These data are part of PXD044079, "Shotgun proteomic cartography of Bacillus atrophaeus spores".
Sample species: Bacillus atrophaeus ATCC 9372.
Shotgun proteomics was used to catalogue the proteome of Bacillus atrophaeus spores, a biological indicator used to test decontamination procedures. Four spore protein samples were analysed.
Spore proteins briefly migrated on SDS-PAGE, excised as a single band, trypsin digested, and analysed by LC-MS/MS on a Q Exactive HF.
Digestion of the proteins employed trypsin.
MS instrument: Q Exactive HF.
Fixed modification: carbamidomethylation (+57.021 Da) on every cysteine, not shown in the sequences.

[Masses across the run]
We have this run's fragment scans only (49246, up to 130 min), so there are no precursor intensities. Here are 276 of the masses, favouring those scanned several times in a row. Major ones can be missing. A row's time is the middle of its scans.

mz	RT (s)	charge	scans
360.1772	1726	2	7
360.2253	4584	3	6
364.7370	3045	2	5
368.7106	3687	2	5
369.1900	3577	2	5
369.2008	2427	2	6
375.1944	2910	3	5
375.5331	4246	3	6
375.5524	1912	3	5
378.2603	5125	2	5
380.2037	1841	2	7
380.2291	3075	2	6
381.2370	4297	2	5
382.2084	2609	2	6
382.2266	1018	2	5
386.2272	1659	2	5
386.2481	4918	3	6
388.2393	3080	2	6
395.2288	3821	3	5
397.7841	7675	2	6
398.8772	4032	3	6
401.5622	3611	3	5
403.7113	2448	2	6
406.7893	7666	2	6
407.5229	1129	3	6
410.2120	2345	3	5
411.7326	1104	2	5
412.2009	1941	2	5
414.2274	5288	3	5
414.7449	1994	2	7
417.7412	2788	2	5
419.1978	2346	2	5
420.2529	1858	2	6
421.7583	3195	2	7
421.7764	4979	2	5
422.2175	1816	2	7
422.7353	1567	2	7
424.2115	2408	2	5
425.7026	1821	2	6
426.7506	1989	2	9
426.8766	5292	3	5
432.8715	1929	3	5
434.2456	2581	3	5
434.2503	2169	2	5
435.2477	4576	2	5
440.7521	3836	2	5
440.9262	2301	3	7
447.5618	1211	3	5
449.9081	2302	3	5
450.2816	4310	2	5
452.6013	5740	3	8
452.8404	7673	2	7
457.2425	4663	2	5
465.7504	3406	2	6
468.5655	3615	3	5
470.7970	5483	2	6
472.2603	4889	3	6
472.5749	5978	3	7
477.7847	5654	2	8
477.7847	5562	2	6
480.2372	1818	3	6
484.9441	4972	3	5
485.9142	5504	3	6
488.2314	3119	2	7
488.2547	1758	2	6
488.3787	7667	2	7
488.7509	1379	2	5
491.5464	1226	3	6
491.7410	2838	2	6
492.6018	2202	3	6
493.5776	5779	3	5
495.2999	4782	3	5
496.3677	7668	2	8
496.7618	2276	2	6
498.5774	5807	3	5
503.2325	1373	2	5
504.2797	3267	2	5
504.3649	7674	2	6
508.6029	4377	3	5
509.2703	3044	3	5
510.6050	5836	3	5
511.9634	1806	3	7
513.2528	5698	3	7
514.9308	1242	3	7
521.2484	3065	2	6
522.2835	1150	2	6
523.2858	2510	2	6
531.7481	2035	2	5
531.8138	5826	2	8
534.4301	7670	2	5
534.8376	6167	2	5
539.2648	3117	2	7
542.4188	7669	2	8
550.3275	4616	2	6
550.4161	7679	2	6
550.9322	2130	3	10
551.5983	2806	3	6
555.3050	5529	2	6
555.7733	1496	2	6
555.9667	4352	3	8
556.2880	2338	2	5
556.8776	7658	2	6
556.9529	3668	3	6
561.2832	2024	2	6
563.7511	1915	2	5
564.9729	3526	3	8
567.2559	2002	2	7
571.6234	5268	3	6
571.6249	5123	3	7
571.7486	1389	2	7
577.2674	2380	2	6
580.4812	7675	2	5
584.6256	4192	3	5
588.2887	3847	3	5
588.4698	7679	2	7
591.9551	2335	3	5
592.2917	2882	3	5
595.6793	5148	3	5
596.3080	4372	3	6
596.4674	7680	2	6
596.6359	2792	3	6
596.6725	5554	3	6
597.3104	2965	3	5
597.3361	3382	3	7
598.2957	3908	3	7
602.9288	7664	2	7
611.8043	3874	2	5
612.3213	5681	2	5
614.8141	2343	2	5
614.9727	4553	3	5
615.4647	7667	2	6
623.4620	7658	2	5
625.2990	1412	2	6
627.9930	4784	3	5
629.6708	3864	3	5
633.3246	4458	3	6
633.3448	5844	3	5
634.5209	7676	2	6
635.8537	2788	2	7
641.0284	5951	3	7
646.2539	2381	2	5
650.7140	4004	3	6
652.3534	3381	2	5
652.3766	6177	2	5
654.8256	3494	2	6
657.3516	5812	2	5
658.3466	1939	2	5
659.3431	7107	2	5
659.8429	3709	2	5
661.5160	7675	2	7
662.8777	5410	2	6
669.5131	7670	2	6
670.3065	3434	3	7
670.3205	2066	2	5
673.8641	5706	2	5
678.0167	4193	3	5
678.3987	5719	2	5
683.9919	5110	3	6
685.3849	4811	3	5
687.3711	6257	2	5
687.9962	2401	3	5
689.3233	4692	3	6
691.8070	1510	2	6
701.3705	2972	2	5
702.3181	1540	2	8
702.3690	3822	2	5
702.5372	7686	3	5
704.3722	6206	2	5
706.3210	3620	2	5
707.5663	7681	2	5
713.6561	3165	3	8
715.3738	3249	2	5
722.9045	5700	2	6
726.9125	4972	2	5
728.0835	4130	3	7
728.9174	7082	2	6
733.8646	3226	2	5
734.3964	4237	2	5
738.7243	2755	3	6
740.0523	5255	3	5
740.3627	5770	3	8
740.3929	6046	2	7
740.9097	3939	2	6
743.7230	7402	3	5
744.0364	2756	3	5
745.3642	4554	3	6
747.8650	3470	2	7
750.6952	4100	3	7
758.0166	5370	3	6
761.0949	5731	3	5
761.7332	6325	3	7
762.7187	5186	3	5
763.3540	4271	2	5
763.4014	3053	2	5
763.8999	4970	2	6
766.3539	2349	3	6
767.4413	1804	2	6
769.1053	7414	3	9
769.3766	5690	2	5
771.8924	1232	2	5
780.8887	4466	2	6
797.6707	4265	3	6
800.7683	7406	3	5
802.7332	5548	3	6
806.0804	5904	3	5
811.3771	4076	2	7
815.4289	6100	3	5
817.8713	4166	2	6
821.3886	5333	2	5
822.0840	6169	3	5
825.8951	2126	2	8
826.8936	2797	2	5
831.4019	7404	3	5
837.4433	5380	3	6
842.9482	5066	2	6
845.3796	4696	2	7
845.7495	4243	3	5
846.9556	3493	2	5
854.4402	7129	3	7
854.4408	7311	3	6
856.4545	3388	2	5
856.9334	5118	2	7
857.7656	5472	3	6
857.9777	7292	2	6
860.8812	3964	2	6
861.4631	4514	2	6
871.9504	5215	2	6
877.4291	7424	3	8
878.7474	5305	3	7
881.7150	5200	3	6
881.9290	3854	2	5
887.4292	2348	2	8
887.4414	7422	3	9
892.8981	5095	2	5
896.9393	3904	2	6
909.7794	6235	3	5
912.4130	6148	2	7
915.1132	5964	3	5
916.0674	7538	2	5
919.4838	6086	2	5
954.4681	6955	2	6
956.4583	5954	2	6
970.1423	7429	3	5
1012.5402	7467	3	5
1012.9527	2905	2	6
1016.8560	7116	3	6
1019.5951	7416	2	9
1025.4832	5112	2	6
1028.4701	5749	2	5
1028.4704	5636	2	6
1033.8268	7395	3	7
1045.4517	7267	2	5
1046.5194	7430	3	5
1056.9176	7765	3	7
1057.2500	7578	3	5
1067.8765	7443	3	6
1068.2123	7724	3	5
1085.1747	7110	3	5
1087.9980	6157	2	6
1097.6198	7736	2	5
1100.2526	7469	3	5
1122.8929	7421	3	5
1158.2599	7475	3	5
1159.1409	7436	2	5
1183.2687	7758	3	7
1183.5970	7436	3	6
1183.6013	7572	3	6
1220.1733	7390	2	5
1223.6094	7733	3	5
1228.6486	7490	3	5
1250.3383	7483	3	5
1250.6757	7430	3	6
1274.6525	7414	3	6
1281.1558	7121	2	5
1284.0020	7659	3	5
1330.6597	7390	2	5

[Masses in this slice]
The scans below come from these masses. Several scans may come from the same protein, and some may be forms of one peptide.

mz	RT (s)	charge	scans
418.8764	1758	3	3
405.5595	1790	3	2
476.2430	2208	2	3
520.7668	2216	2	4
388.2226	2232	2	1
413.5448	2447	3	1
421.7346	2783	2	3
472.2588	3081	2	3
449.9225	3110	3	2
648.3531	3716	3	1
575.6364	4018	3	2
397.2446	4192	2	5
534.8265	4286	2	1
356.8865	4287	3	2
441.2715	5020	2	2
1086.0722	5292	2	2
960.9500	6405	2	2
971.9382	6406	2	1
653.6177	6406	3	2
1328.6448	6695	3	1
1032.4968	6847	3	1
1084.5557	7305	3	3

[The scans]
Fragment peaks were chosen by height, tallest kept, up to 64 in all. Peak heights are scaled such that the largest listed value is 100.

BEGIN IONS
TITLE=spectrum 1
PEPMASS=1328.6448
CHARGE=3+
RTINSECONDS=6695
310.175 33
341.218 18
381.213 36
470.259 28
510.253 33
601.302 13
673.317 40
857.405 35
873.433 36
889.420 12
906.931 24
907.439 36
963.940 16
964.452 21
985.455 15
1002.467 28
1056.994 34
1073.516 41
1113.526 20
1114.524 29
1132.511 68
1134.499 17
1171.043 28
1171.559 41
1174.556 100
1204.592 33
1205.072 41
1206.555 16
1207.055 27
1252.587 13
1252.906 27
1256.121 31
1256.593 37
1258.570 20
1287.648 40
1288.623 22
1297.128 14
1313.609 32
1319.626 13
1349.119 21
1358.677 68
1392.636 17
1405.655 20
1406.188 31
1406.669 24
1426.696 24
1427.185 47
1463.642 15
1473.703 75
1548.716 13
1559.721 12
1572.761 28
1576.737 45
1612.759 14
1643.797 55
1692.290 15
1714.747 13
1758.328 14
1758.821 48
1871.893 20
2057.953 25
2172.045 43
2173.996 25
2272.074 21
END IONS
Ions assigned: 310.175 = y_2 +YK, 381.213 = y_3 +A, 510.253 = y_4 +E, 673.317 = y_5 +Y, 873.433 = y_7 +SL, 1002.467 = y_8 +E, 1073.516 = y_9 +A, 1174.556 = y_10 +T, 1287.648 = y_11 +I, 1358.677 = y_12 +A, 1473.703 = y_13 +D, 1572.761 = y_14 +V, 1643.797 = y_15 +A, 1758.821 = y_16 +D, 1871.893 = y_17 +I, 2057.953 = y_19 +GE, 2172.045 = y_20 +N, 1204.592 = y_22 2+ +HV, 1426.696 = y_26 2+, 1692.290 = y_30 2+, 341.218 = b_3 +LVQ, 470.259 = b_4 +E, 601.302 = b_5 +M, 889.420 = b_7 +CK, 1132.511 = b_9 +NE, 1392.636 = b_11 +PY, 1463.642 = b_12 +A, 1576.737 = b_13 +L, 857.405 = b_14 2+ +H, 906.931 = b_15 2+ +V, 963.940 = b_16 2+ +N, 1056.994 = b_18 2+ +GE, 1113.526 = b_19 2+ +I, 1171.043 = b_20 2+ +D, 1206.555 = b_21 2+ +A, 1256.121 = b_22 2+ +V, 1313.609 = b_23 2+ +D, 1349.119 = b_24 2+ +A, 1405.655 = b_25 2+ +I, 1252.587 = y_23-NH3 2+, 985.455 = b_8-H2O, 1559.721 = b_13-NH3, 907.439 = b_15 2+ iso1, 1207.055 = b_21 2+ iso1
Candidate: LVQEMCKNEPYALHVNGEIDAVDAITAESLYEAYK
Certainty: secure

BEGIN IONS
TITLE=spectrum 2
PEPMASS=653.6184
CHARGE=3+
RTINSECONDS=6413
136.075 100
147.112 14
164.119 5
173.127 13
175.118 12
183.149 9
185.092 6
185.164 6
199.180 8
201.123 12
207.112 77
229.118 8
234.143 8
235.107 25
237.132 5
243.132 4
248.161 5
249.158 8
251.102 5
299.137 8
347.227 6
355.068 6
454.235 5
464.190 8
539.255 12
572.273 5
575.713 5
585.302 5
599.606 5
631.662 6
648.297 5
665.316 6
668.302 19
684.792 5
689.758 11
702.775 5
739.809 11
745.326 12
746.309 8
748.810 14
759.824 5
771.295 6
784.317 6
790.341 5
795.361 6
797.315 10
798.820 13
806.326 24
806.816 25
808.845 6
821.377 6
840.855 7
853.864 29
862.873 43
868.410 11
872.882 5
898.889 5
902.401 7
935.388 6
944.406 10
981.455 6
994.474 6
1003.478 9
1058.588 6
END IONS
Ions assigned: 147.112 = y_1 +K, 234.143 = y_2 +S, 347.227 = y_3 +L, 665.316 = y_12 2+, 748.810 = y_13 2+ +E[Cation:Ca], 806.326 = y_14 2+ +D, 862.873 = y_15 2+ +L, 944.406 = y_16 2+ +Y, 235.107 = b_2 +AY, 739.809 = y_13-H2O 2+, 797.315 = y_14-H2O 2+, 853.864 = y_15-H2O 2+, 935.388 = y_16-H2O 2+, 207.112 = a_2, 173.127 = LS-CO internal, 201.123 = LS internal, 229.118 = LD internal, 136.075 = imm. Y
Candidate: AYLDELYGTSVSCDLSK and a calcium ion in place of two protons (+37.947 Da), position not fixed by the fragments
Certainty: probable

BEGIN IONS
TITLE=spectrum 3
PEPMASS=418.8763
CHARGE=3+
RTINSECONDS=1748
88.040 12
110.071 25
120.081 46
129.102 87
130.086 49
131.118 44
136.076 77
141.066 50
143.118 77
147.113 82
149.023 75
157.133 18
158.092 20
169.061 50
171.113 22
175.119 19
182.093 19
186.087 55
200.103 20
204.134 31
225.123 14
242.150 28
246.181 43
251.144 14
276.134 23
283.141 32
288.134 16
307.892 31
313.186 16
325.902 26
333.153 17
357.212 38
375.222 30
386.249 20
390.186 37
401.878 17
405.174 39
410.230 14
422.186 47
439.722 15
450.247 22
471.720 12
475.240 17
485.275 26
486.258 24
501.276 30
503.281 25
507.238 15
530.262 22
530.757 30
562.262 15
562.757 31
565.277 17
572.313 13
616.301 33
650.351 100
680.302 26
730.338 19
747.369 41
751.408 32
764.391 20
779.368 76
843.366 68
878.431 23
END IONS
Ions assigned: 175.119 = y_1 +R, 450.247 = y_3 +KM[Oxidation], 565.277 = y_4 +D, 283.141 = y_4 2+, 680.302 = y_5 +D, 843.366 = y_6 +Y, 422.186 = y_6 2+, 471.720 = y_7 2+ +V, 507.238 = y_8 2+ +A, 242.150 = b_2 +IQ, 313.186 = b_3 +A, 158.092 = y_1-NH3, 386.249 = y_3-CH4SO, 501.276 = y_4-CH4SO, 251.144 = y_4-CH4SO 2+, 616.301 = y_5-CH4SO, 779.368 = y_6-CH4SO, 390.186 = y_6-CH4SO 2+, 878.431 = y_7-CH4SO, 439.722 = y_7-CH4SO 2+, 475.240 = y_8-CH4SO 2+, 562.262 = y_9-H2O 2+, 562.757 = y_9-NH3 2+, 225.123 = b_2-NH3, 88.040 = imm. D, 136.076 = imm. Y
Candidate: IQAVYDDKM[Oxidation]R
Certainty: secure
Likely interfering peptide: ANFQEVK, charge 2, m/z 418.22; its peaks: 147.113 = y_1, 186.087 = b_2, 246.181 = y_2, 333.153 = b_3, 375.222 = y_3, 503.281 = y_4, 650.351 = y_5, 764.391 = y_6

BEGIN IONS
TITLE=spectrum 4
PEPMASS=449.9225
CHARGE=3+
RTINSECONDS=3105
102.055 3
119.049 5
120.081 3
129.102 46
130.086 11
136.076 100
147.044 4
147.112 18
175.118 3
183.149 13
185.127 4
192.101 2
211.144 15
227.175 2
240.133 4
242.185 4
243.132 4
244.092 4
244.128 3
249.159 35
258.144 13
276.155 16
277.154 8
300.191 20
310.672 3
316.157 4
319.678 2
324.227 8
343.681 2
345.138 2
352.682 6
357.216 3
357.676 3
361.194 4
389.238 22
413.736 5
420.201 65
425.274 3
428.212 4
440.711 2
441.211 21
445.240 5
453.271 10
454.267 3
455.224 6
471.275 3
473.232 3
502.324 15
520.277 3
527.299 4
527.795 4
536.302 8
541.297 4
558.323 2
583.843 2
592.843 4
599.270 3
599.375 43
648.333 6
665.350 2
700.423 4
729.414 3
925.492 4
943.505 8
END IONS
Ions assigned: 147.112 = y_1 +K, 276.155 = y_2 +E, 389.238 = y_3 +L, 502.324 = y_4 +L, 599.375 = y_5 +P, 300.191 = y_5 2+, 700.423 = y_6 +T, 943.505 = y_8 +DQ, 536.302 = y_9 2+ +K, 592.843 = y_10 2+ +L, 277.154 = b_2 +YL, 520.277 = b_4 +KD, 648.333 = b_5 +Q, 129.102 = y_1-H2O, 130.086 = y_1-NH3, 258.144 = y_2-H2O, 925.492 = y_8-H2O, 527.299 = y_9-H2O 2+, 583.843 = y_10-H2O 2+, 316.157 = b_5-NH3 2+, 527.795 = b_9-H2O 2+, 249.159 = a_2, 183.149 = PL-CO internal, 211.144 = PL internal, 227.175 = LL internal, 242.185 = LK internal, 243.132 = LE internal, 244.092 = DQ internal, 244.128 = KD internal, 324.227 = PLL internal, 345.138 = DQT internal, 425.274 = TPLL internal, 453.271 = PLLE internal, 473.232 = KDQT internal, 102.055 = imm. E, 136.076 = imm. Y
Candidate: YLKDQTPLLEK
Certainty: secure

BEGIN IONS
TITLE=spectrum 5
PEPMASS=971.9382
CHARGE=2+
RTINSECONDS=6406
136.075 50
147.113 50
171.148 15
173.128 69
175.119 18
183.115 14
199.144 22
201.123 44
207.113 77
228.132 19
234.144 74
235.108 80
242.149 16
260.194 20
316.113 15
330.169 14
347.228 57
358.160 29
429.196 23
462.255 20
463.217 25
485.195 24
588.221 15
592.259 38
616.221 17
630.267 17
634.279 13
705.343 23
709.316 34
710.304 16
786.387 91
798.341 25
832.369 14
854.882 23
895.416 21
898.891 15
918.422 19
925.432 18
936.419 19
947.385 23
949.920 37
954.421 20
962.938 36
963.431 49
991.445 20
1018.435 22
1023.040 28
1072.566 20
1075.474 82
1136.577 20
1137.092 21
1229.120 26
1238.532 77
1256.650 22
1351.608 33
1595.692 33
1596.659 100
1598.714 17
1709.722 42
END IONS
Ions assigned: nothing assigned
Candidate: not identified

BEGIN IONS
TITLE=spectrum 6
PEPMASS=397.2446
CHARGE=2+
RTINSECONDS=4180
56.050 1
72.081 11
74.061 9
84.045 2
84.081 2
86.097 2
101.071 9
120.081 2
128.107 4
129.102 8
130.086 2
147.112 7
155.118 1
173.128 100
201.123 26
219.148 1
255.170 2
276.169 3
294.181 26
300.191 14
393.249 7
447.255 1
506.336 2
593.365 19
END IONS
Ions assigned: 147.112 = y_1 +K, 294.181 = y_2 +F, 393.249 = y_3 +V, 506.336 = y_4 +L, 593.365 = y_5 +S, 201.123 = b_2 +TV, 129.102 = y_1-H2O, 130.086 = y_1-NH3, 276.169 = y_2-H2O, 74.061 = a_1, 173.128 = a_2, 300.191 = VSL internal, 72.081 = imm. V, 84.081 = imm. K-NH3, 86.097 = imm. L/I, 120.081 = imm. F
Candidate: TVSLVFK
Certainty: secure

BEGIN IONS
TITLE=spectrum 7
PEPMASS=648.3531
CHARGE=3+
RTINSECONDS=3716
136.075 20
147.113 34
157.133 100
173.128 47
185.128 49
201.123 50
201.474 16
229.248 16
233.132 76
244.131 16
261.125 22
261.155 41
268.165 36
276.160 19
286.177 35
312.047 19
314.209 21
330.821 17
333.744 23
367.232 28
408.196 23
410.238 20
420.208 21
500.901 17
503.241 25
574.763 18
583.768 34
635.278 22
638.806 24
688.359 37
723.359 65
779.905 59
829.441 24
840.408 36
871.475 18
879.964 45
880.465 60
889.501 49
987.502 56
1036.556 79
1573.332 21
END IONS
Ions assigned: 147.113 = y_1 +K, 261.155 = y_2 +N, 688.359 = y_6, 987.502 = y_9 +GEI, 723.359 = y_13 2+, 779.905 = y_14 2+ +I, 829.441 = y_15 2+ +V, 879.964 = y_16 2+ +T, 185.128 = b_2 +AI, 286.177 = b_3 +T, 244.131 = y_2-NH3, 268.165 = b_3-H2O, 367.232 = b_4-H2O, 157.133 = a_2, 173.128 = TV-CO internal, 201.123 = TV internal, 314.209 = ITV internal, 880.465 = y_16 2+ iso1
Candidate: AITVISENKGEIAEQVNK
Certainty: probable

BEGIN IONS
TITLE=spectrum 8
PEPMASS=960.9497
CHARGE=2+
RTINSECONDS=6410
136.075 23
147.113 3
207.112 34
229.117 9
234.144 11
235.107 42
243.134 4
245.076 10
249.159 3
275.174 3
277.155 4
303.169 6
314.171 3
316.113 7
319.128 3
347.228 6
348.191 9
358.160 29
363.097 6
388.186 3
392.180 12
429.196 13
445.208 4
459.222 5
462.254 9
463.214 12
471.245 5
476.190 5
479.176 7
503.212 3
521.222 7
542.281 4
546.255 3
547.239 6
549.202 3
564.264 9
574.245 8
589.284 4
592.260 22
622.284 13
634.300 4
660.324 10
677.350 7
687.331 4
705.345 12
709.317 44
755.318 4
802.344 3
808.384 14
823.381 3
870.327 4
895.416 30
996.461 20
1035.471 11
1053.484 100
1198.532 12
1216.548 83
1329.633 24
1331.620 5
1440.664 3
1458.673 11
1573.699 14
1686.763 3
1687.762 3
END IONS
Compared with scan 2, the neutral mass is about 37.95 Da lighter. The peaks in common include that scan's b_2, y_1, y_2 and y_3.
Ions assigned: 147.113 = y_1 +K, 234.144 = y_2 +S, 347.228 = y_3 +L, 462.254 = y_4 +D, 622.284 = y_5 +C, 709.317 = y_6 +S, 808.384 = y_7 +V, 895.416 = y_8 +S, 996.461 = y_9 +T, 1053.484 = y_10 +G, 1216.548 = y_11 +Y, 1329.633 = y_12 +L, 1458.673 = y_13 +E, 1573.699 = y_14 +D, 235.107 = b_2 +AY, 348.191 = b_3 +L, 463.214 = b_4 +D, 592.260 = b_5 +E, 705.345 = b_6 +L, 1035.471 = y_10-H2O, 1198.532 = y_11-H2O, 1440.664 = y_13-H2O, 445.208 = b_4-H2O, 574.245 = b_5-H2O, 687.331 = b_6-H2O, 207.112 = a_2, 564.264 = a_5, 677.350 = a_6, 229.117 = LD internal, 243.134 = EL internal, 245.076 = DE internal, 249.159 = YL-CO internal, 277.155 = YL internal, 358.160 = LDE internal, 363.097 = SCD internal, 392.180 = YLD internal, 471.245 = LDEL internal, 521.222 = YLDE internal, 136.075 = imm. Y
Candidate: AYLDELYGTSVSCDLSK
Certainty: secure

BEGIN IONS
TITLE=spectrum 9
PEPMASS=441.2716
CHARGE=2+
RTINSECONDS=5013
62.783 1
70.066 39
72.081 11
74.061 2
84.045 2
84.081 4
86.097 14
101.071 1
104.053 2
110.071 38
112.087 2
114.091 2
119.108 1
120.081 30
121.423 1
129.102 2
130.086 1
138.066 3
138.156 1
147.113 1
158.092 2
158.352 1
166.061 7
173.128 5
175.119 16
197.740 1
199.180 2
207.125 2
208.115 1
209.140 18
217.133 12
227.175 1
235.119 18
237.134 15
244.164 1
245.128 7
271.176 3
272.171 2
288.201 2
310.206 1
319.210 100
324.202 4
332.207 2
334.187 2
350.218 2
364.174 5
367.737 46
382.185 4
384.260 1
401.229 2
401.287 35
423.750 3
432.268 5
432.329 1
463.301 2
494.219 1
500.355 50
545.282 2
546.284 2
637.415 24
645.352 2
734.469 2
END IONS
Ions assigned: 175.119 = y_1 +R, 288.201 = y_2 +L, 401.287 = y_3 +L, 500.355 = y_4 +V, 637.415 = y_5 +H, 319.210 = y_5 2+, 734.469 = y_6 +P, 367.737 = y_6 2+, 245.128 = b_2 +FP, 382.185 = b_3 +H, 158.092 = y_1-NH3, 271.176 = y_2-NH3, 384.260 = y_3-NH3, 364.174 = b_3-H2O, 217.133 = a_2, 432.268 = p-H2O 2+, 199.180 = LL-CO internal, 207.125 = PH-CO internal, 209.140 = HV-CO internal, 227.175 = LL internal, 235.119 = PH internal, 237.134 = HV internal, 334.187 = PHV internal, 350.218 = HVL internal, 463.301 = HVLL internal, 70.066 = imm. P, 72.081 = imm. V, 86.097 = imm. L/I, 110.071 = imm. H, 112.087 = imm. R-NH3, 120.081 = imm. F
Candidate: FPHVLLR
Certainty: secure

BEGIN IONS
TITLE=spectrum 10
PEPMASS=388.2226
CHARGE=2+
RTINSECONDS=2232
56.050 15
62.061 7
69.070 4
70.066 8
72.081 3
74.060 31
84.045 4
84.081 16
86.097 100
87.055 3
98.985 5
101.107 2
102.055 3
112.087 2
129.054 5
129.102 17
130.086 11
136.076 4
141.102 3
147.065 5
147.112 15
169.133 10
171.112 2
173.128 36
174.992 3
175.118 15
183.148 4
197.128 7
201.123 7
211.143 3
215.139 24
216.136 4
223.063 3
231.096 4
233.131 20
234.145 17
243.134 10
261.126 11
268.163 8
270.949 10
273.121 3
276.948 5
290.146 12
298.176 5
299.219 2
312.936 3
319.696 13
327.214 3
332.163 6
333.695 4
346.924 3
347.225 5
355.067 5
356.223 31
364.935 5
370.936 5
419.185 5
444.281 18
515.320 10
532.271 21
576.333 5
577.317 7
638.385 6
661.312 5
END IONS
Ions assigned: 147.112 = y_1 +K, 234.145 = y_2 +S, 347.225 = y_3 +L, 444.281 = y_4 +P, 515.320 = y_5 +A, 261.126 = b_2 +M[Oxidation]L, 332.163 = b_3 +A, 129.102 = y_1-H2O, 130.086 = y_1-NH3, 216.136 = y_2-H2O, 197.128 = b_2-CH4SO, 268.163 = b_3-CH4SO, 233.131 = a_2, 356.223 = p-CH4SO 2+, 298.176 = PLS internal, 70.066 = imm. P, 84.081 = imm. K-NH3, 86.097 = imm. L/I, 101.107 = imm. K
Candidate: M[Oxidation]LAPLSK
Certainty: secure

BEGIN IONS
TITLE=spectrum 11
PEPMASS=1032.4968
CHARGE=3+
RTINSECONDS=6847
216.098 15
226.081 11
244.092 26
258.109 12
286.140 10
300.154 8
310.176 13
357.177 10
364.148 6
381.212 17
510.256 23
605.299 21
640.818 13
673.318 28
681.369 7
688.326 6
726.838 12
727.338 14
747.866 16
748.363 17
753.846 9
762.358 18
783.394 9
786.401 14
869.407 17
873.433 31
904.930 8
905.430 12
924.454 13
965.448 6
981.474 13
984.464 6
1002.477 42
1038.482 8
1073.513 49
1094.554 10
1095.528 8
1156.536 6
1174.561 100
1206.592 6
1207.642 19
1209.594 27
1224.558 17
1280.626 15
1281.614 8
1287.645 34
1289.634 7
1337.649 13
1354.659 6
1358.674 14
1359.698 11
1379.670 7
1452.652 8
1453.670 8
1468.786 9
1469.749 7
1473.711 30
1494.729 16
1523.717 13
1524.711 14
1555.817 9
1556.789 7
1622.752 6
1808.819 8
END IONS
Against scan 1, this peptide measures about 888.44 Da lighter. Shared peaks include scan 1's y_5, y_7, y_8, y_9, y_10, y_11, y_12 and y_13. Shifted by that mass, divided by the ion's charge: scan 1's b_20 2+ to 726.838 (b_13 2+ here), b_23 2+ to 869.407 (b_16 2+ here).
Ions assigned: 310.176 = y_2 +YK, 381.212 = y_3 +A, 510.256 = y_4 +E, 673.318 = y_5 +Y, 786.401 = y_6 +L, 873.433 = y_7 +S, 1002.477 = y_8 +E, 1073.513 = y_9 +A, 1174.561 = y_10 +T, 1287.645 = y_11 +I, 1358.674 = y_12 +A, 1473.711 = y_13 +D, 244.092 = b_2 +NE, 688.326 = b_6, 924.454 = b_8 +HV, 1095.528 = b_10 +NG, 1224.558 = b_11 +E, 1337.649 = b_12 +I, 1452.652 = b_13 +D, 726.838 = b_13 2+, 1523.717 = b_14 +A, 762.358 = b_14 2+, 869.407 = b_16 2+ +VD, 1808.819 = b_17 +A, 904.930 = b_17 2+, 984.464 = y_8-H2O, 1156.536 = y_10-H2O, 226.081 = b_2-H2O, 753.846 = b_14-NH3 2+, 216.098 = a_2, 286.140 = DAV internal, 300.154 = GEI internal, 357.177 = AVDA internal, 364.148 = YEA internal, 681.369 = PYALHV internal, 727.338 = b_13 2+ iso1, 905.430 = b_17 2+ iso1, 1524.711 = b_14 iso1
Candidate: NEPYALHVNGEIDAVDAITAESLYEAYK
Certainty: secure

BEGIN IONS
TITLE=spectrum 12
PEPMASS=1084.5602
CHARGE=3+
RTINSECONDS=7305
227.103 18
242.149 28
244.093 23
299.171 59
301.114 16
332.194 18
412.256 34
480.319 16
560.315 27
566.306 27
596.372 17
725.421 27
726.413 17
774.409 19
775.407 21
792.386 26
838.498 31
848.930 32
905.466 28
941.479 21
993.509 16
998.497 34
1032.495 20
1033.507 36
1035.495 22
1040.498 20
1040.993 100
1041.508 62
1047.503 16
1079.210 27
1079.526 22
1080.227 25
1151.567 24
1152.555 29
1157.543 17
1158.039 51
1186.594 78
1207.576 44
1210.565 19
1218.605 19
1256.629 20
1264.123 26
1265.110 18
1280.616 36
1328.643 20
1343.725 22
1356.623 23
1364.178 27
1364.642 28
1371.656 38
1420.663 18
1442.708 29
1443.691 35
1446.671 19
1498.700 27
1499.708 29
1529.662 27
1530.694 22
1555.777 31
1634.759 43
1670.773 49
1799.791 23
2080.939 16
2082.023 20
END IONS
Ions assigned: 560.315 = y_4, 774.409 = y_6 +VN[Deamidated], 1152.555 = y_9 +SQY, 1280.616 = y_10 +Q, 1498.700 = y_12 +AF, 1670.773 = y_14 +GD, 1799.791 = y_15 +E, 1040.993 = y_18 2+ +PAL, 1158.039 = y_20 2+ +FS, 1207.576 = y_21 2+ +V, 1264.123 = y_22 2+ +L, 1328.643 = y_23 2+ +E, 1364.178 = y_24 2+ +A, 299.171 = b_3 +GLQ, 412.256 = b_4 +L, 596.372 = b_6 +LA, 725.421 = b_7 +E, 838.498 = b_8 +L, 1047.503 = y_8-H2O, 1032.495 = y_18-NH3 2+, 244.093 = GDA internal, 1499.708 = y_12 iso1
Candidate: GLQLLAELVFSPALEGDAFQSQYVN[Deamidated]QEKR
Certainty: probable

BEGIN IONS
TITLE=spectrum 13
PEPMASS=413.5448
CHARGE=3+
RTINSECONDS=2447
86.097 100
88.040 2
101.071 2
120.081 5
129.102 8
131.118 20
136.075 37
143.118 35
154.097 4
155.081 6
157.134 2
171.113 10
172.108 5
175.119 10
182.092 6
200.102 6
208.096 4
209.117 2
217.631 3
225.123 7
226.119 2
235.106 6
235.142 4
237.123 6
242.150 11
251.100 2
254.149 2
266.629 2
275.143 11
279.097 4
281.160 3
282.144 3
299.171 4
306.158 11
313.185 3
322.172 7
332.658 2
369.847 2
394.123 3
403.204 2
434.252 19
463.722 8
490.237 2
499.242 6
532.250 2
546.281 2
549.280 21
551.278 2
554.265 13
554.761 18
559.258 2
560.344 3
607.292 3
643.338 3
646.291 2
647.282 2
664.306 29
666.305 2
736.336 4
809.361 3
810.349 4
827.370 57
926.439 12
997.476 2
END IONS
Against scan 3, the neutral mass is about 15.99 Da lighter. The peaks in common include scan 3's b_2, b_3 and y_1. Shifted by that mass, divided by the ion's charge: scan 3's y_3 to 434.252, y_4 to 549.280, y_4 2+ to 275.143, y_5 to 664.306, y_6 to 827.370.
Ions assigned: 175.119 = y_1 +R, 306.158 = y_2 +M, 434.252 = y_3 +K, 217.631 = y_3 2+, 549.280 = y_4 +D, 275.143 = y_4 2+, 664.306 = y_5 +D, 332.658 = y_5 2+, 827.370 = y_6 +Y, 926.439 = y_7 +V, 463.722 = y_7 2+, 997.476 = y_8 +A, 499.242 = y_8 2+, 242.150 = b_2 +IQ, 313.185 = b_3 +A, 209.117 = y_3-NH3 2+, 532.250 = y_4-NH3, 266.629 = y_4-NH3 2+, 646.291 = y_5-H2O, 647.282 = y_5-NH3, 809.361 = y_6-H2O, 810.349 = y_6-NH3, 490.237 = y_8-H2O 2+, 554.265 = y_9-H2O 2+, 554.761 = y_9-NH3 2+, 225.123 = b_2-NH3, 143.118 = AV-CO internal, 171.113 = AV internal, 172.108 = QA-CO internal, 200.102 = QA internal, 251.100 = YD-CO internal, 279.097 = YD internal, 299.171 = QAV internal, 394.123 = YDD internal, 86.097 = imm. L/I, 88.040 = imm. D, 101.071 = imm. Q, 136.075 = imm. Y
Candidate: IQAVYDDKMR
Certainty: secure

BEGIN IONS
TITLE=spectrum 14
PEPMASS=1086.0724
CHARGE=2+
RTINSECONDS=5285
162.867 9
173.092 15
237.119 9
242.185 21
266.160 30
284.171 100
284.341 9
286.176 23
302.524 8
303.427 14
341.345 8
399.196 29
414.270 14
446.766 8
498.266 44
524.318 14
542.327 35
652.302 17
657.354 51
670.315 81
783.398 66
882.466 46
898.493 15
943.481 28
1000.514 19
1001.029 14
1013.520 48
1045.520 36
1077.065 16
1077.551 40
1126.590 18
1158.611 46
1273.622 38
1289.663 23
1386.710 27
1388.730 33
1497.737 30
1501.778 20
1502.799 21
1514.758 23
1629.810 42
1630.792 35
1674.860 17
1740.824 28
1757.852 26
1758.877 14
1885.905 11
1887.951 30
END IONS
Ions assigned: 284.171 = y_2 +HK, 399.196 = y_3 +D, 498.266 = y_4 +V, 670.315 = y_6 +GD, 783.398 = y_7 +I, 882.466 = y_8 +V, 1045.520 = y_9 +Y, 1158.611 = y_10 +L, 1273.622 = y_11 +D, 1386.710 = y_12 +L, 1514.758 = y_13 +Q, 1629.810 = y_14 +D, 1757.852 = y_15 +Q, 943.481 = y_16 2+ +K, 173.092 = b_2 +TA, 286.176 = b_3 +L, 414.270 = b_4 +K, 542.327 = b_5 +Q, 657.354 = b_6 +D, 898.493 = b_8 +QL, 1013.520 = b_9 +D, 1126.590 = b_10 +L, 1289.663 = b_11 +Y, 1388.730 = b_12 +V, 1887.951 = b_17, 266.160 = y_2-H2O, 652.302 = y_6-H2O, 1497.737 = y_13-NH3, 1740.824 = y_15-NH3, 524.318 = b_5-H2O, 1077.065 = p-H2O 2+, 1077.551 = p-NH3 2+, 242.185 = LK internal
Candidate: TALKQDQLDLYVIGDVDHK
Certainty: secure

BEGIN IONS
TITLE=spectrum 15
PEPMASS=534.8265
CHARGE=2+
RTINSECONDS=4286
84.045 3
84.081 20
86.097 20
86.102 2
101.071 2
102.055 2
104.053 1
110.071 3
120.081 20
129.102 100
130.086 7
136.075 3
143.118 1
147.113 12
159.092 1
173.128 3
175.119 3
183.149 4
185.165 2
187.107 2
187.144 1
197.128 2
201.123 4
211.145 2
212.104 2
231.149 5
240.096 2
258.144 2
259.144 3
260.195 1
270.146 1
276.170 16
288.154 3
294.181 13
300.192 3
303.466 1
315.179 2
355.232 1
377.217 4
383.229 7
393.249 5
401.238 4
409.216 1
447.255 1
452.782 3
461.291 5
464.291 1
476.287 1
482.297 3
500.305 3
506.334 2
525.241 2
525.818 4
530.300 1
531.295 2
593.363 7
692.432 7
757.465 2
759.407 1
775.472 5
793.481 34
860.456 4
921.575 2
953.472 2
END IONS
Against scan 6, this peptide measures about 275.16 Da heavier. Recurring here: scan 6's y_1, y_2, y_3, y_4 and y_5. Moved by the same mass: that scan's b_2 to 476.287 (b_4 here).
Ions assigned: 147.113 = y_1 +K, 294.181 = y_2 +F, 393.249 = y_3 +V, 506.334 = y_4 +L, 593.363 = y_5 +S, 692.432 = y_6 +V, 793.481 = y_7 +T, 921.575 = y_8 +K, 461.291 = y_8 2+, 276.170 = b_2 +FK, 377.217 = b_3 +T, 476.287 = b_4 +V, 775.472 = b_7 +SLV, 129.102 = y_1-H2O, 130.086 = y_1-NH3, 452.782 = y_8-NH3 2+, 259.144 = b_2-NH3, 757.465 = b_7-H2O, 525.818 = p-H2O 2+, 173.128 = TV-CO internal, 187.107 = VS internal, 201.123 = TV internal, 270.146 = TVS-H2O internal, 288.154 = TVS internal, 300.192 = VSL internal, 401.238 = TVSL internal, 84.081 = imm. K-NH3, 86.097 = imm. L/I, 120.081 = imm. F
Candidate: FKTVSLVFK
Certainty: secure

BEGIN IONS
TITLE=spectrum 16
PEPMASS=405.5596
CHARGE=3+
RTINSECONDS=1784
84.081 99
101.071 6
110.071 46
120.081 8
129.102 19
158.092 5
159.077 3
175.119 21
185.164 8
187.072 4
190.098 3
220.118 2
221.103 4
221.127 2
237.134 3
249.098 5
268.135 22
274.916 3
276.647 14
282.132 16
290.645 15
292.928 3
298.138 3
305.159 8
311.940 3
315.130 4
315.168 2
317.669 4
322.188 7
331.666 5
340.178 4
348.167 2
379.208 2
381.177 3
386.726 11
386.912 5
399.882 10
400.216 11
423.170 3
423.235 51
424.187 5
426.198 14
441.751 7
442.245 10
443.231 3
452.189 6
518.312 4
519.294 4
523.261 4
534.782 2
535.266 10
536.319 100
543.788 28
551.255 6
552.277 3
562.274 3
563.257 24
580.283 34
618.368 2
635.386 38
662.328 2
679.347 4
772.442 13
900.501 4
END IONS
Ions assigned: 175.119 = y_1 +R, 322.188 = y_2 +F, 423.235 = y_3 +T, 536.319 = y_4 +I, 635.386 = y_5 +V, 772.442 = y_6 +H, 386.726 = y_6 2+, 900.501 = y_7 +Q, 543.788 = y_9 2+ +GE, 315.168 = b_3 +KGE, 580.283 = b_5 +QH, 290.645 = b_5 2+, 679.347 = b_6 +V, 340.178 = b_6 2+, 158.092 = y_1-NH3, 305.159 = y_2-NH3, 518.312 = y_4-H2O, 519.294 = y_4-NH3, 441.751 = y_7-H2O 2+, 442.245 = y_7-NH3 2+, 534.782 = y_9-H2O 2+, 298.138 = b_3-NH3, 426.198 = b_4-NH3, 562.274 = b_5-H2O, 563.257 = b_5-NH3, 282.132 = b_5-NH3 2+, 662.328 = b_6-NH3, 331.666 = b_6-NH3 2+, 399.882 = p-NH3 3+, 159.077 = GE-CO internal, 187.072 = GE internal, 237.134 = HV internal, 315.130 = GEQ internal, 452.189 = GEQH internal, 84.081 = imm. K-NH3, 101.071 = imm. Q, 110.071 = imm. H, 120.081 = imm. F, 400.216 = p-NH3 3+ iso1
Candidate: KGEQHVITFR
Certainty: secure

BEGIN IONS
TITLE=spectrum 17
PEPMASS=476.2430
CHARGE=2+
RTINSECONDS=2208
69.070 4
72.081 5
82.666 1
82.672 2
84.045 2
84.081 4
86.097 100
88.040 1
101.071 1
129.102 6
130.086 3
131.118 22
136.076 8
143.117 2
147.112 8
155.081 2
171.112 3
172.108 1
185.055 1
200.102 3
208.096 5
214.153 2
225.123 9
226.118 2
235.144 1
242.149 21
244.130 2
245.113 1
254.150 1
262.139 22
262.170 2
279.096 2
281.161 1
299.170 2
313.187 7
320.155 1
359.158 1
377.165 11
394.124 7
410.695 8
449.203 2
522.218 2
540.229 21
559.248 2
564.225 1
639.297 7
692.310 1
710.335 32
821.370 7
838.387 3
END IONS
Relative to scan 13, this peptide measures about 287.14 Da lighter. Recurring here: scan 13's b_2 and b_3. Shifted by that mass: that scan's y_3 to 147.112 (y_1 here), y_4 to 262.139 (y_2 here), y_5 to 377.165 (y_3 here), y_6 to 540.229 (y_4 here), y_7 to 639.297 (y_5 here).
Ions assigned: 147.112 = y_1 +K, 262.139 = y_2 +D, 377.165 = y_3 +D, 540.229 = y_4 +Y, 639.297 = y_5 +V, 320.155 = y_5 2+, 710.335 = y_6 +A, 838.387 = y_7 +Q, 242.149 = b_2 +IQ, 313.187 = b_3 +A, 129.102 = y_1-H2O, 130.086 = y_1-NH3, 244.130 = y_2-H2O, 245.113 = y_2-NH3, 359.158 = y_3-H2O, 522.218 = y_4-H2O, 821.370 = y_7-NH3, 410.695 = y_7-H2O 2+, 225.123 = b_2-NH3, 214.153 = a_2, 143.117 = AV-CO internal, 171.112 = AV internal, 172.108 = QA-CO internal, 200.102 = QA internal, 279.096 = YD internal, 299.170 = QAV internal, 394.124 = YDD internal, 449.203 = AVYD internal, 72.081 = imm. V, 84.045 = imm. Q-NH3, 84.081 = imm. K-NH3, 86.097 = imm. L/I, 88.040 = imm. D, 101.071 = imm. Q, 136.076 = imm. Y
Candidate: IQAVYDDK
Certainty: secure

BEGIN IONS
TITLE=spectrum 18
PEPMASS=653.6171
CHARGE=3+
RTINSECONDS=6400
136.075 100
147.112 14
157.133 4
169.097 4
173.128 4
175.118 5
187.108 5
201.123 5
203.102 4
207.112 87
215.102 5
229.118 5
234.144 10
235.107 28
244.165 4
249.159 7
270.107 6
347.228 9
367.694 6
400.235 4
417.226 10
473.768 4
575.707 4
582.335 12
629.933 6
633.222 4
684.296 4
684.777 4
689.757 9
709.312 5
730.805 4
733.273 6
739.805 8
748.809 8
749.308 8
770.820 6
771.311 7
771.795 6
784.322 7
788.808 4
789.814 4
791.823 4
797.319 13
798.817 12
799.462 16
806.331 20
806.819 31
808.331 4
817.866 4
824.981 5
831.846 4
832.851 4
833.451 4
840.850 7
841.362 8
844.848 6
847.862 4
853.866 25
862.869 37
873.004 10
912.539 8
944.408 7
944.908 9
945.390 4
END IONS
The same precursor as scan 2 and at about the same time. A modification may sit on another residue here, which would move the fragments between the two sites. Recurring here: scan 2's b_2, y_1, y_2, y_3, y_13 2+, y_14 2+, y_15 2+ and y_16 2+.
Ions assigned: 147.112 = y_1 +K, 234.144 = y_2 +S, 347.228 = y_3 +L, 684.296 = y_12 2+, 748.809 = y_13 2+ +E, 806.331 = y_14 2+ +D, 862.869 = y_15 2+ +L, 944.408 = y_16 2+ +Y, 629.933 = y_16 3+, 235.107 = b_2 +AY, 739.805 = y_13-H2O 2+, 797.319 = y_14-H2O 2+, 853.866 = y_15-H2O 2+, 207.112 = a_2, 169.097 = SV-H2O internal, 173.128 = LS-CO internal, 187.108 = SV internal, 201.123 = LS internal, 229.118 = LD internal, 136.075 = imm. Y, 749.308 = y_13 2+ iso1, 944.908 = y_16 2+ iso1
Candidate: AYLDELYGTSVSCDLSK and a calcium ion in place of two protons (+37.947 Da), position not fixed by the fragments
Certainty: probable

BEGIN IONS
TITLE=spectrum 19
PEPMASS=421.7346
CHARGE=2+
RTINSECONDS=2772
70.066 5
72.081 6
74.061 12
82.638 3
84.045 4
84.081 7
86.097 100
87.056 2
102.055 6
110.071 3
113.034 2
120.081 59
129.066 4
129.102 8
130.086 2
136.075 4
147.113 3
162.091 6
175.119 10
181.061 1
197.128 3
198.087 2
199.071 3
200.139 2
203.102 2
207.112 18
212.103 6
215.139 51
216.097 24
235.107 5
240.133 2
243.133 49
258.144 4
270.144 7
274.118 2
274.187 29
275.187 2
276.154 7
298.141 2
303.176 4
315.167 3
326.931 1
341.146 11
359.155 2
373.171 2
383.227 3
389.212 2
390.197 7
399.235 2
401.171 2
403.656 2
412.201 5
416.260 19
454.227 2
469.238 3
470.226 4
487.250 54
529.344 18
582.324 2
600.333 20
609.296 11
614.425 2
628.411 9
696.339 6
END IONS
Ions assigned: 147.113 = y_1 +K, 276.154 = y_2 +E, 390.197 = y_3 +N, 487.250 = y_4 +P, 600.333 = y_5 +I, 243.133 = b_2 +LE, 129.102 = y_1-H2O, 130.086 = y_1-NH3, 258.144 = y_2-H2O, 373.171 = y_3-NH3, 469.238 = y_4-H2O, 470.226 = y_4-NH3, 582.324 = y_5-H2O, 215.139 = a_2, 212.103 = PN internal, 341.146 = PNE internal, 454.227 = EIPN internal, 70.066 = imm. P, 84.045 = imm. E-H2O, 84.081 = imm. K-NH3, 86.097 = imm. L/I, 87.056 = imm. N, 102.055 = imm. E
Candidate: LEIPNEK
Certainty: secure
Likely interfering peptide: TNVLLQR, charge 2, m/z 422.26; its peaks: 175.119 = y_1, 216.097 = b_2, 303.176 = y_2, 315.167 = b_3, 416.260 = y_3, 529.344 = y_4, 628.411 = y_5

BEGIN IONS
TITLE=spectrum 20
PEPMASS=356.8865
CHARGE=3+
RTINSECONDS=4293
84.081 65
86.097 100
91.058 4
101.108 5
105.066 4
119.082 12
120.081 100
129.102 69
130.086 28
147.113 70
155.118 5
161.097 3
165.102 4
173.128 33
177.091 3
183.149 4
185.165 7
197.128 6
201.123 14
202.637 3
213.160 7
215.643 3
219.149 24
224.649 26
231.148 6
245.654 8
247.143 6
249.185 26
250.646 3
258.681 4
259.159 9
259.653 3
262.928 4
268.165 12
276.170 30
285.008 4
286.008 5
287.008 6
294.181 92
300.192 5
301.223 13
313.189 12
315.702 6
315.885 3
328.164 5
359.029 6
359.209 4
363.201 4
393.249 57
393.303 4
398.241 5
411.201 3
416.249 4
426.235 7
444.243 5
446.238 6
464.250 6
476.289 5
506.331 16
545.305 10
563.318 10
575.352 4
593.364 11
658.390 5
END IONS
Same neutral mass as scan 15, in a different charge state and at about the same time. The peaks in common include that scan's b_2, b_4, y_1, y_2, y_3, y_4 and y_5.
Ions assigned: 147.113 = y_1 +K, 294.181 = y_2 +F, 393.249 = y_3 +V, 197.128 = y_3 2+, 506.331 = y_4 +L, 593.364 = y_5 +S, 276.170 = b_2 +FK, 476.289 = b_4 +TV, 563.318 = b_5 +S, 129.102 = y_1-H2O, 130.086 = y_1-NH3, 575.352 = y_5-H2O, 359.209 = b_3-H2O, 545.305 = b_5-H2O, 658.390 = b_6-H2O, 173.128 = TV-CO internal, 185.165 = LV-CO internal, 201.123 = TV internal, 213.160 = LV internal, 219.149 = VF-CO internal, 247.143 = VF internal, 300.192 = VSL internal, 416.249 = KTVS internal, 84.081 = imm. K-NH3, 86.097 = imm. L/I, 101.108 = imm. K, 120.081 = imm. F
Candidate: FKTVSLVFK
Certainty: secure

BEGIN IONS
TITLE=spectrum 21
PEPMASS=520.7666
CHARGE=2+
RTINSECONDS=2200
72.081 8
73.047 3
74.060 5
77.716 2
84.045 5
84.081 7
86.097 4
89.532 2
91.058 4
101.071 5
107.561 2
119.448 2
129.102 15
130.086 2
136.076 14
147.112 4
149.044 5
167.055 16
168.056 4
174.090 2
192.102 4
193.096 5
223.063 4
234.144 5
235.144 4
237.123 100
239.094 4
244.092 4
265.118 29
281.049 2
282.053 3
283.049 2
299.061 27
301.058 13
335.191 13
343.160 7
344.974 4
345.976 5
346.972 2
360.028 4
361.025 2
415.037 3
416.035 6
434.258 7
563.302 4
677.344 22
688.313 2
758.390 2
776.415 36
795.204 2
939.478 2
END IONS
Ions assigned: 147.112 = y_1 +K, 234.144 = y_2 +S, 335.191 = y_3 +T, 434.258 = y_4 +V, 563.302 = y_5 +E, 677.344 = y_6 +N, 776.415 = y_7 +V, 939.478 = y_8 +Y, 265.118 = b_2 +TY, 129.102 = y_1-H2O, 130.086 = y_1-NH3, 74.060 = a_1, 237.123 = a_2, 244.092 = NE internal, 343.160 = VNE internal, 72.081 = imm. V, 84.045 = imm. E-H2O, 84.081 = imm. K-NH3, 136.076 = imm. Y
Candidate: TYVNEVTSK
Certainty: secure

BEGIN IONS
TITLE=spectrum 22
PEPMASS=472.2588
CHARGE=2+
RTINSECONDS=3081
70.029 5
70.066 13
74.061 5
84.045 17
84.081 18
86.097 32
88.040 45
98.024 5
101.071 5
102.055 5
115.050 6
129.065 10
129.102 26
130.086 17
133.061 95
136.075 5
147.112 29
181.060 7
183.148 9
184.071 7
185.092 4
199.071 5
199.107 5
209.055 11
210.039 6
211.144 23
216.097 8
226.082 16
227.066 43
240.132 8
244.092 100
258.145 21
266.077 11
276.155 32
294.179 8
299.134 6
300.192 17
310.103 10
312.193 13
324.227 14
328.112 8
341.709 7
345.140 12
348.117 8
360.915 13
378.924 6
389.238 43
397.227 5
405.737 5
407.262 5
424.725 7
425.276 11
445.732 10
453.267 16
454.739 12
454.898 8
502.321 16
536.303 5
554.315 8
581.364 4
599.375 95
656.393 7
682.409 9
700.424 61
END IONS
Against scan 4, this peptide measures about 404.24 Da lighter. Recurring here: that scan's y_1, y_2, y_3, y_4, y_5, y_5 2+ and y_6. Shifted by that mass: that scan's b_5 to 244.092 (b_2 here).
Ions assigned: 147.112 = y_1 +K, 276.155 = y_2 +E, 389.238 = y_3 +L, 502.321 = y_4 +L, 599.375 = y_5 +P, 300.192 = y_5 2+, 700.424 = y_6 +T, 244.092 = b_2 +DQ, 345.140 = b_3 +T, 129.102 = y_1-H2O, 130.086 = y_1-NH3, 258.145 = y_2-H2O, 581.364 = y_5-H2O, 682.409 = y_6-H2O, 341.709 = y_6-H2O 2+, 405.737 = y_7-H2O 2+, 226.082 = b_2-H2O, 227.066 = b_2-NH3, 328.112 = b_3-NH3, 88.040 = a_1, 216.097 = a_2, 183.148 = PL-CO internal, 199.107 = TP internal, 211.144 = PL internal, 294.179 = TPL-H2O internal, 312.193 = TPL internal, 324.227 = PLL internal, 425.276 = TPLL internal, 453.267 = PLLE internal, 70.066 = imm. P, 74.061 = imm. T, 84.045 = imm. E-H2O, 84.081 = imm. K-NH3, 86.097 = imm. L/I, 101.071 = imm. Q, 102.055 = imm. E
Candidate: DQTPLLEK
Certainty: secure

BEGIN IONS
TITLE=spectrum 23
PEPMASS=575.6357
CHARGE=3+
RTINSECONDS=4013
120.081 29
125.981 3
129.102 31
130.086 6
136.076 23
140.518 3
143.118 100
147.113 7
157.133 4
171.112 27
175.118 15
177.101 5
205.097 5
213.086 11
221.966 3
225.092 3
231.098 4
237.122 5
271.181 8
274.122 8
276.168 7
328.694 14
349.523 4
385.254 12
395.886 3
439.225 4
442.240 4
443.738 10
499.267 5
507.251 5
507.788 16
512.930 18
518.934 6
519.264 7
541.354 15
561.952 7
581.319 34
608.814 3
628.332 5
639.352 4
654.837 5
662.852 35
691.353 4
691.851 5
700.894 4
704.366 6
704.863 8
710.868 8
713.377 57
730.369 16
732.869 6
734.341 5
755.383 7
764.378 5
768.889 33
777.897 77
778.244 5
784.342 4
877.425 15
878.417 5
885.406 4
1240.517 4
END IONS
Ions assigned: 175.118 = y_1 +R, 385.254 = y_3 +PL, 541.354 = y_4 +R, 271.181 = y_4 2+, 328.694 = y_5 2+ +D, 443.738 = y_7 2+ +TE, 507.788 = y_8 2+ +K, 581.319 = y_9 2+ +F, 662.852 = y_10 2+ +Y, 713.377 = y_11 2+ +T, 777.897 = y_12 2+ +E, 518.934 = y_12 3+, 171.112 = b_2 +GI, 639.352 = y_5-NH3, 704.366 = y_11-H2O 2+, 704.863 = y_11-NH3 2+, 768.889 = y_12-H2O 2+, 143.118 = a_2, 213.086 = ET-H2O internal, 231.098 = ET internal, 276.168 = FK internal, 120.081 = imm. F, 136.076 = imm. Y, 519.264 = y_12 3+ iso1
Candidate: GIETYFKTEDRPLR
Certainty: secure

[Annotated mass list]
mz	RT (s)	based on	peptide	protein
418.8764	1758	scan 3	IQAVYDDKM[Oxidation]R	Metalloprotease (A0ABM5LWT2)
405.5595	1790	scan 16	KGEQHVITFR	Metalloprotease (A0ABM5LWT2)
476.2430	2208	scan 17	IQAVYDDK	Metalloprotease (A0ABM5LWT2)
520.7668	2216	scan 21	TYVNEVTSK	Metalloprotease (A0ABM5LWT2)
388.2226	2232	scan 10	M[Oxidation]LAPLSK	Metalloprotease (A0ABM5LWT2)
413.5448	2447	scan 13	IQAVYDDKMR	Metalloprotease (A0ABM5LWT2)
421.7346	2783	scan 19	LEIPNEK	Metalloprotease (A0ABM5LWT2)
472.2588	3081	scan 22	DQTPLLEK	Metalloprotease (A0ABM5LWT2)
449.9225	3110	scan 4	YLKDQTPLLEK	Metalloprotease (A0ABM5LWT2)
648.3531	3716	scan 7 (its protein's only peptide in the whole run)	AITVISENKGEIAEQVNK	Efflux transporter (A0ABM5M2E5) (rests on one peptide)
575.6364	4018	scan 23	GIETYFKTEDRPLR	Metalloprotease (A0ABM5LWT2)
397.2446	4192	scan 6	TVSLVFK	Metalloprotease (A0ABM5LWT2)
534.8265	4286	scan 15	FKTVSLVFK	Metalloprotease (A0ABM5LWT2)
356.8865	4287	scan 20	FKTVSLVFK	Metalloprotease (A0ABM5LWT2)
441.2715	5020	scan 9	FPHVLLR	Metalloprotease (A0ABM5LWT2)
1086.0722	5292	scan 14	TALKQDQLDLYVIGDVDHK	Metalloprotease (A0ABM5LWT2)
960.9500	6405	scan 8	AYLDELYGTSVSCDLSK	Metalloprotease (A0ABM5LWT2)
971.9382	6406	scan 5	no label	-
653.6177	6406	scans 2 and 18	AYLDELYGTSVSCDLSK plus a calcium ion in place of two protons (+37.947 Da), site not determined	Metalloprotease (A0ABM5LWT2)
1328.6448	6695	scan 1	LVQEMCKNEPYALHVNGEIDAVDAITAESLYEAYK	Metalloprotease (A0ABM5LWT2)
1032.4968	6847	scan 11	NEPYALHVNGEIDAVDAITAESLYEAYK	Metalloprotease (A0ABM5LWT2)
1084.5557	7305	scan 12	GLQLLAELVFSPALEGDAFQSQYVN[Deamidated]QEKR	Metalloprotease (A0ABM5LWT2)

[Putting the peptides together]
- Scans 1, 2, 3, 4, 6, 8, 9, 10, 11, 12, 13, 14, 15, 16, 17, 18, 19, 20, 21, 22 and 23: 17 peptides of Metalloprotease (BATR1942_06230, A0ABM5LWT2). These scans cover residues 2-10, 24-39, 48-54, 67-140, 146-155, 161-214 and 219-232 of its 426 residues.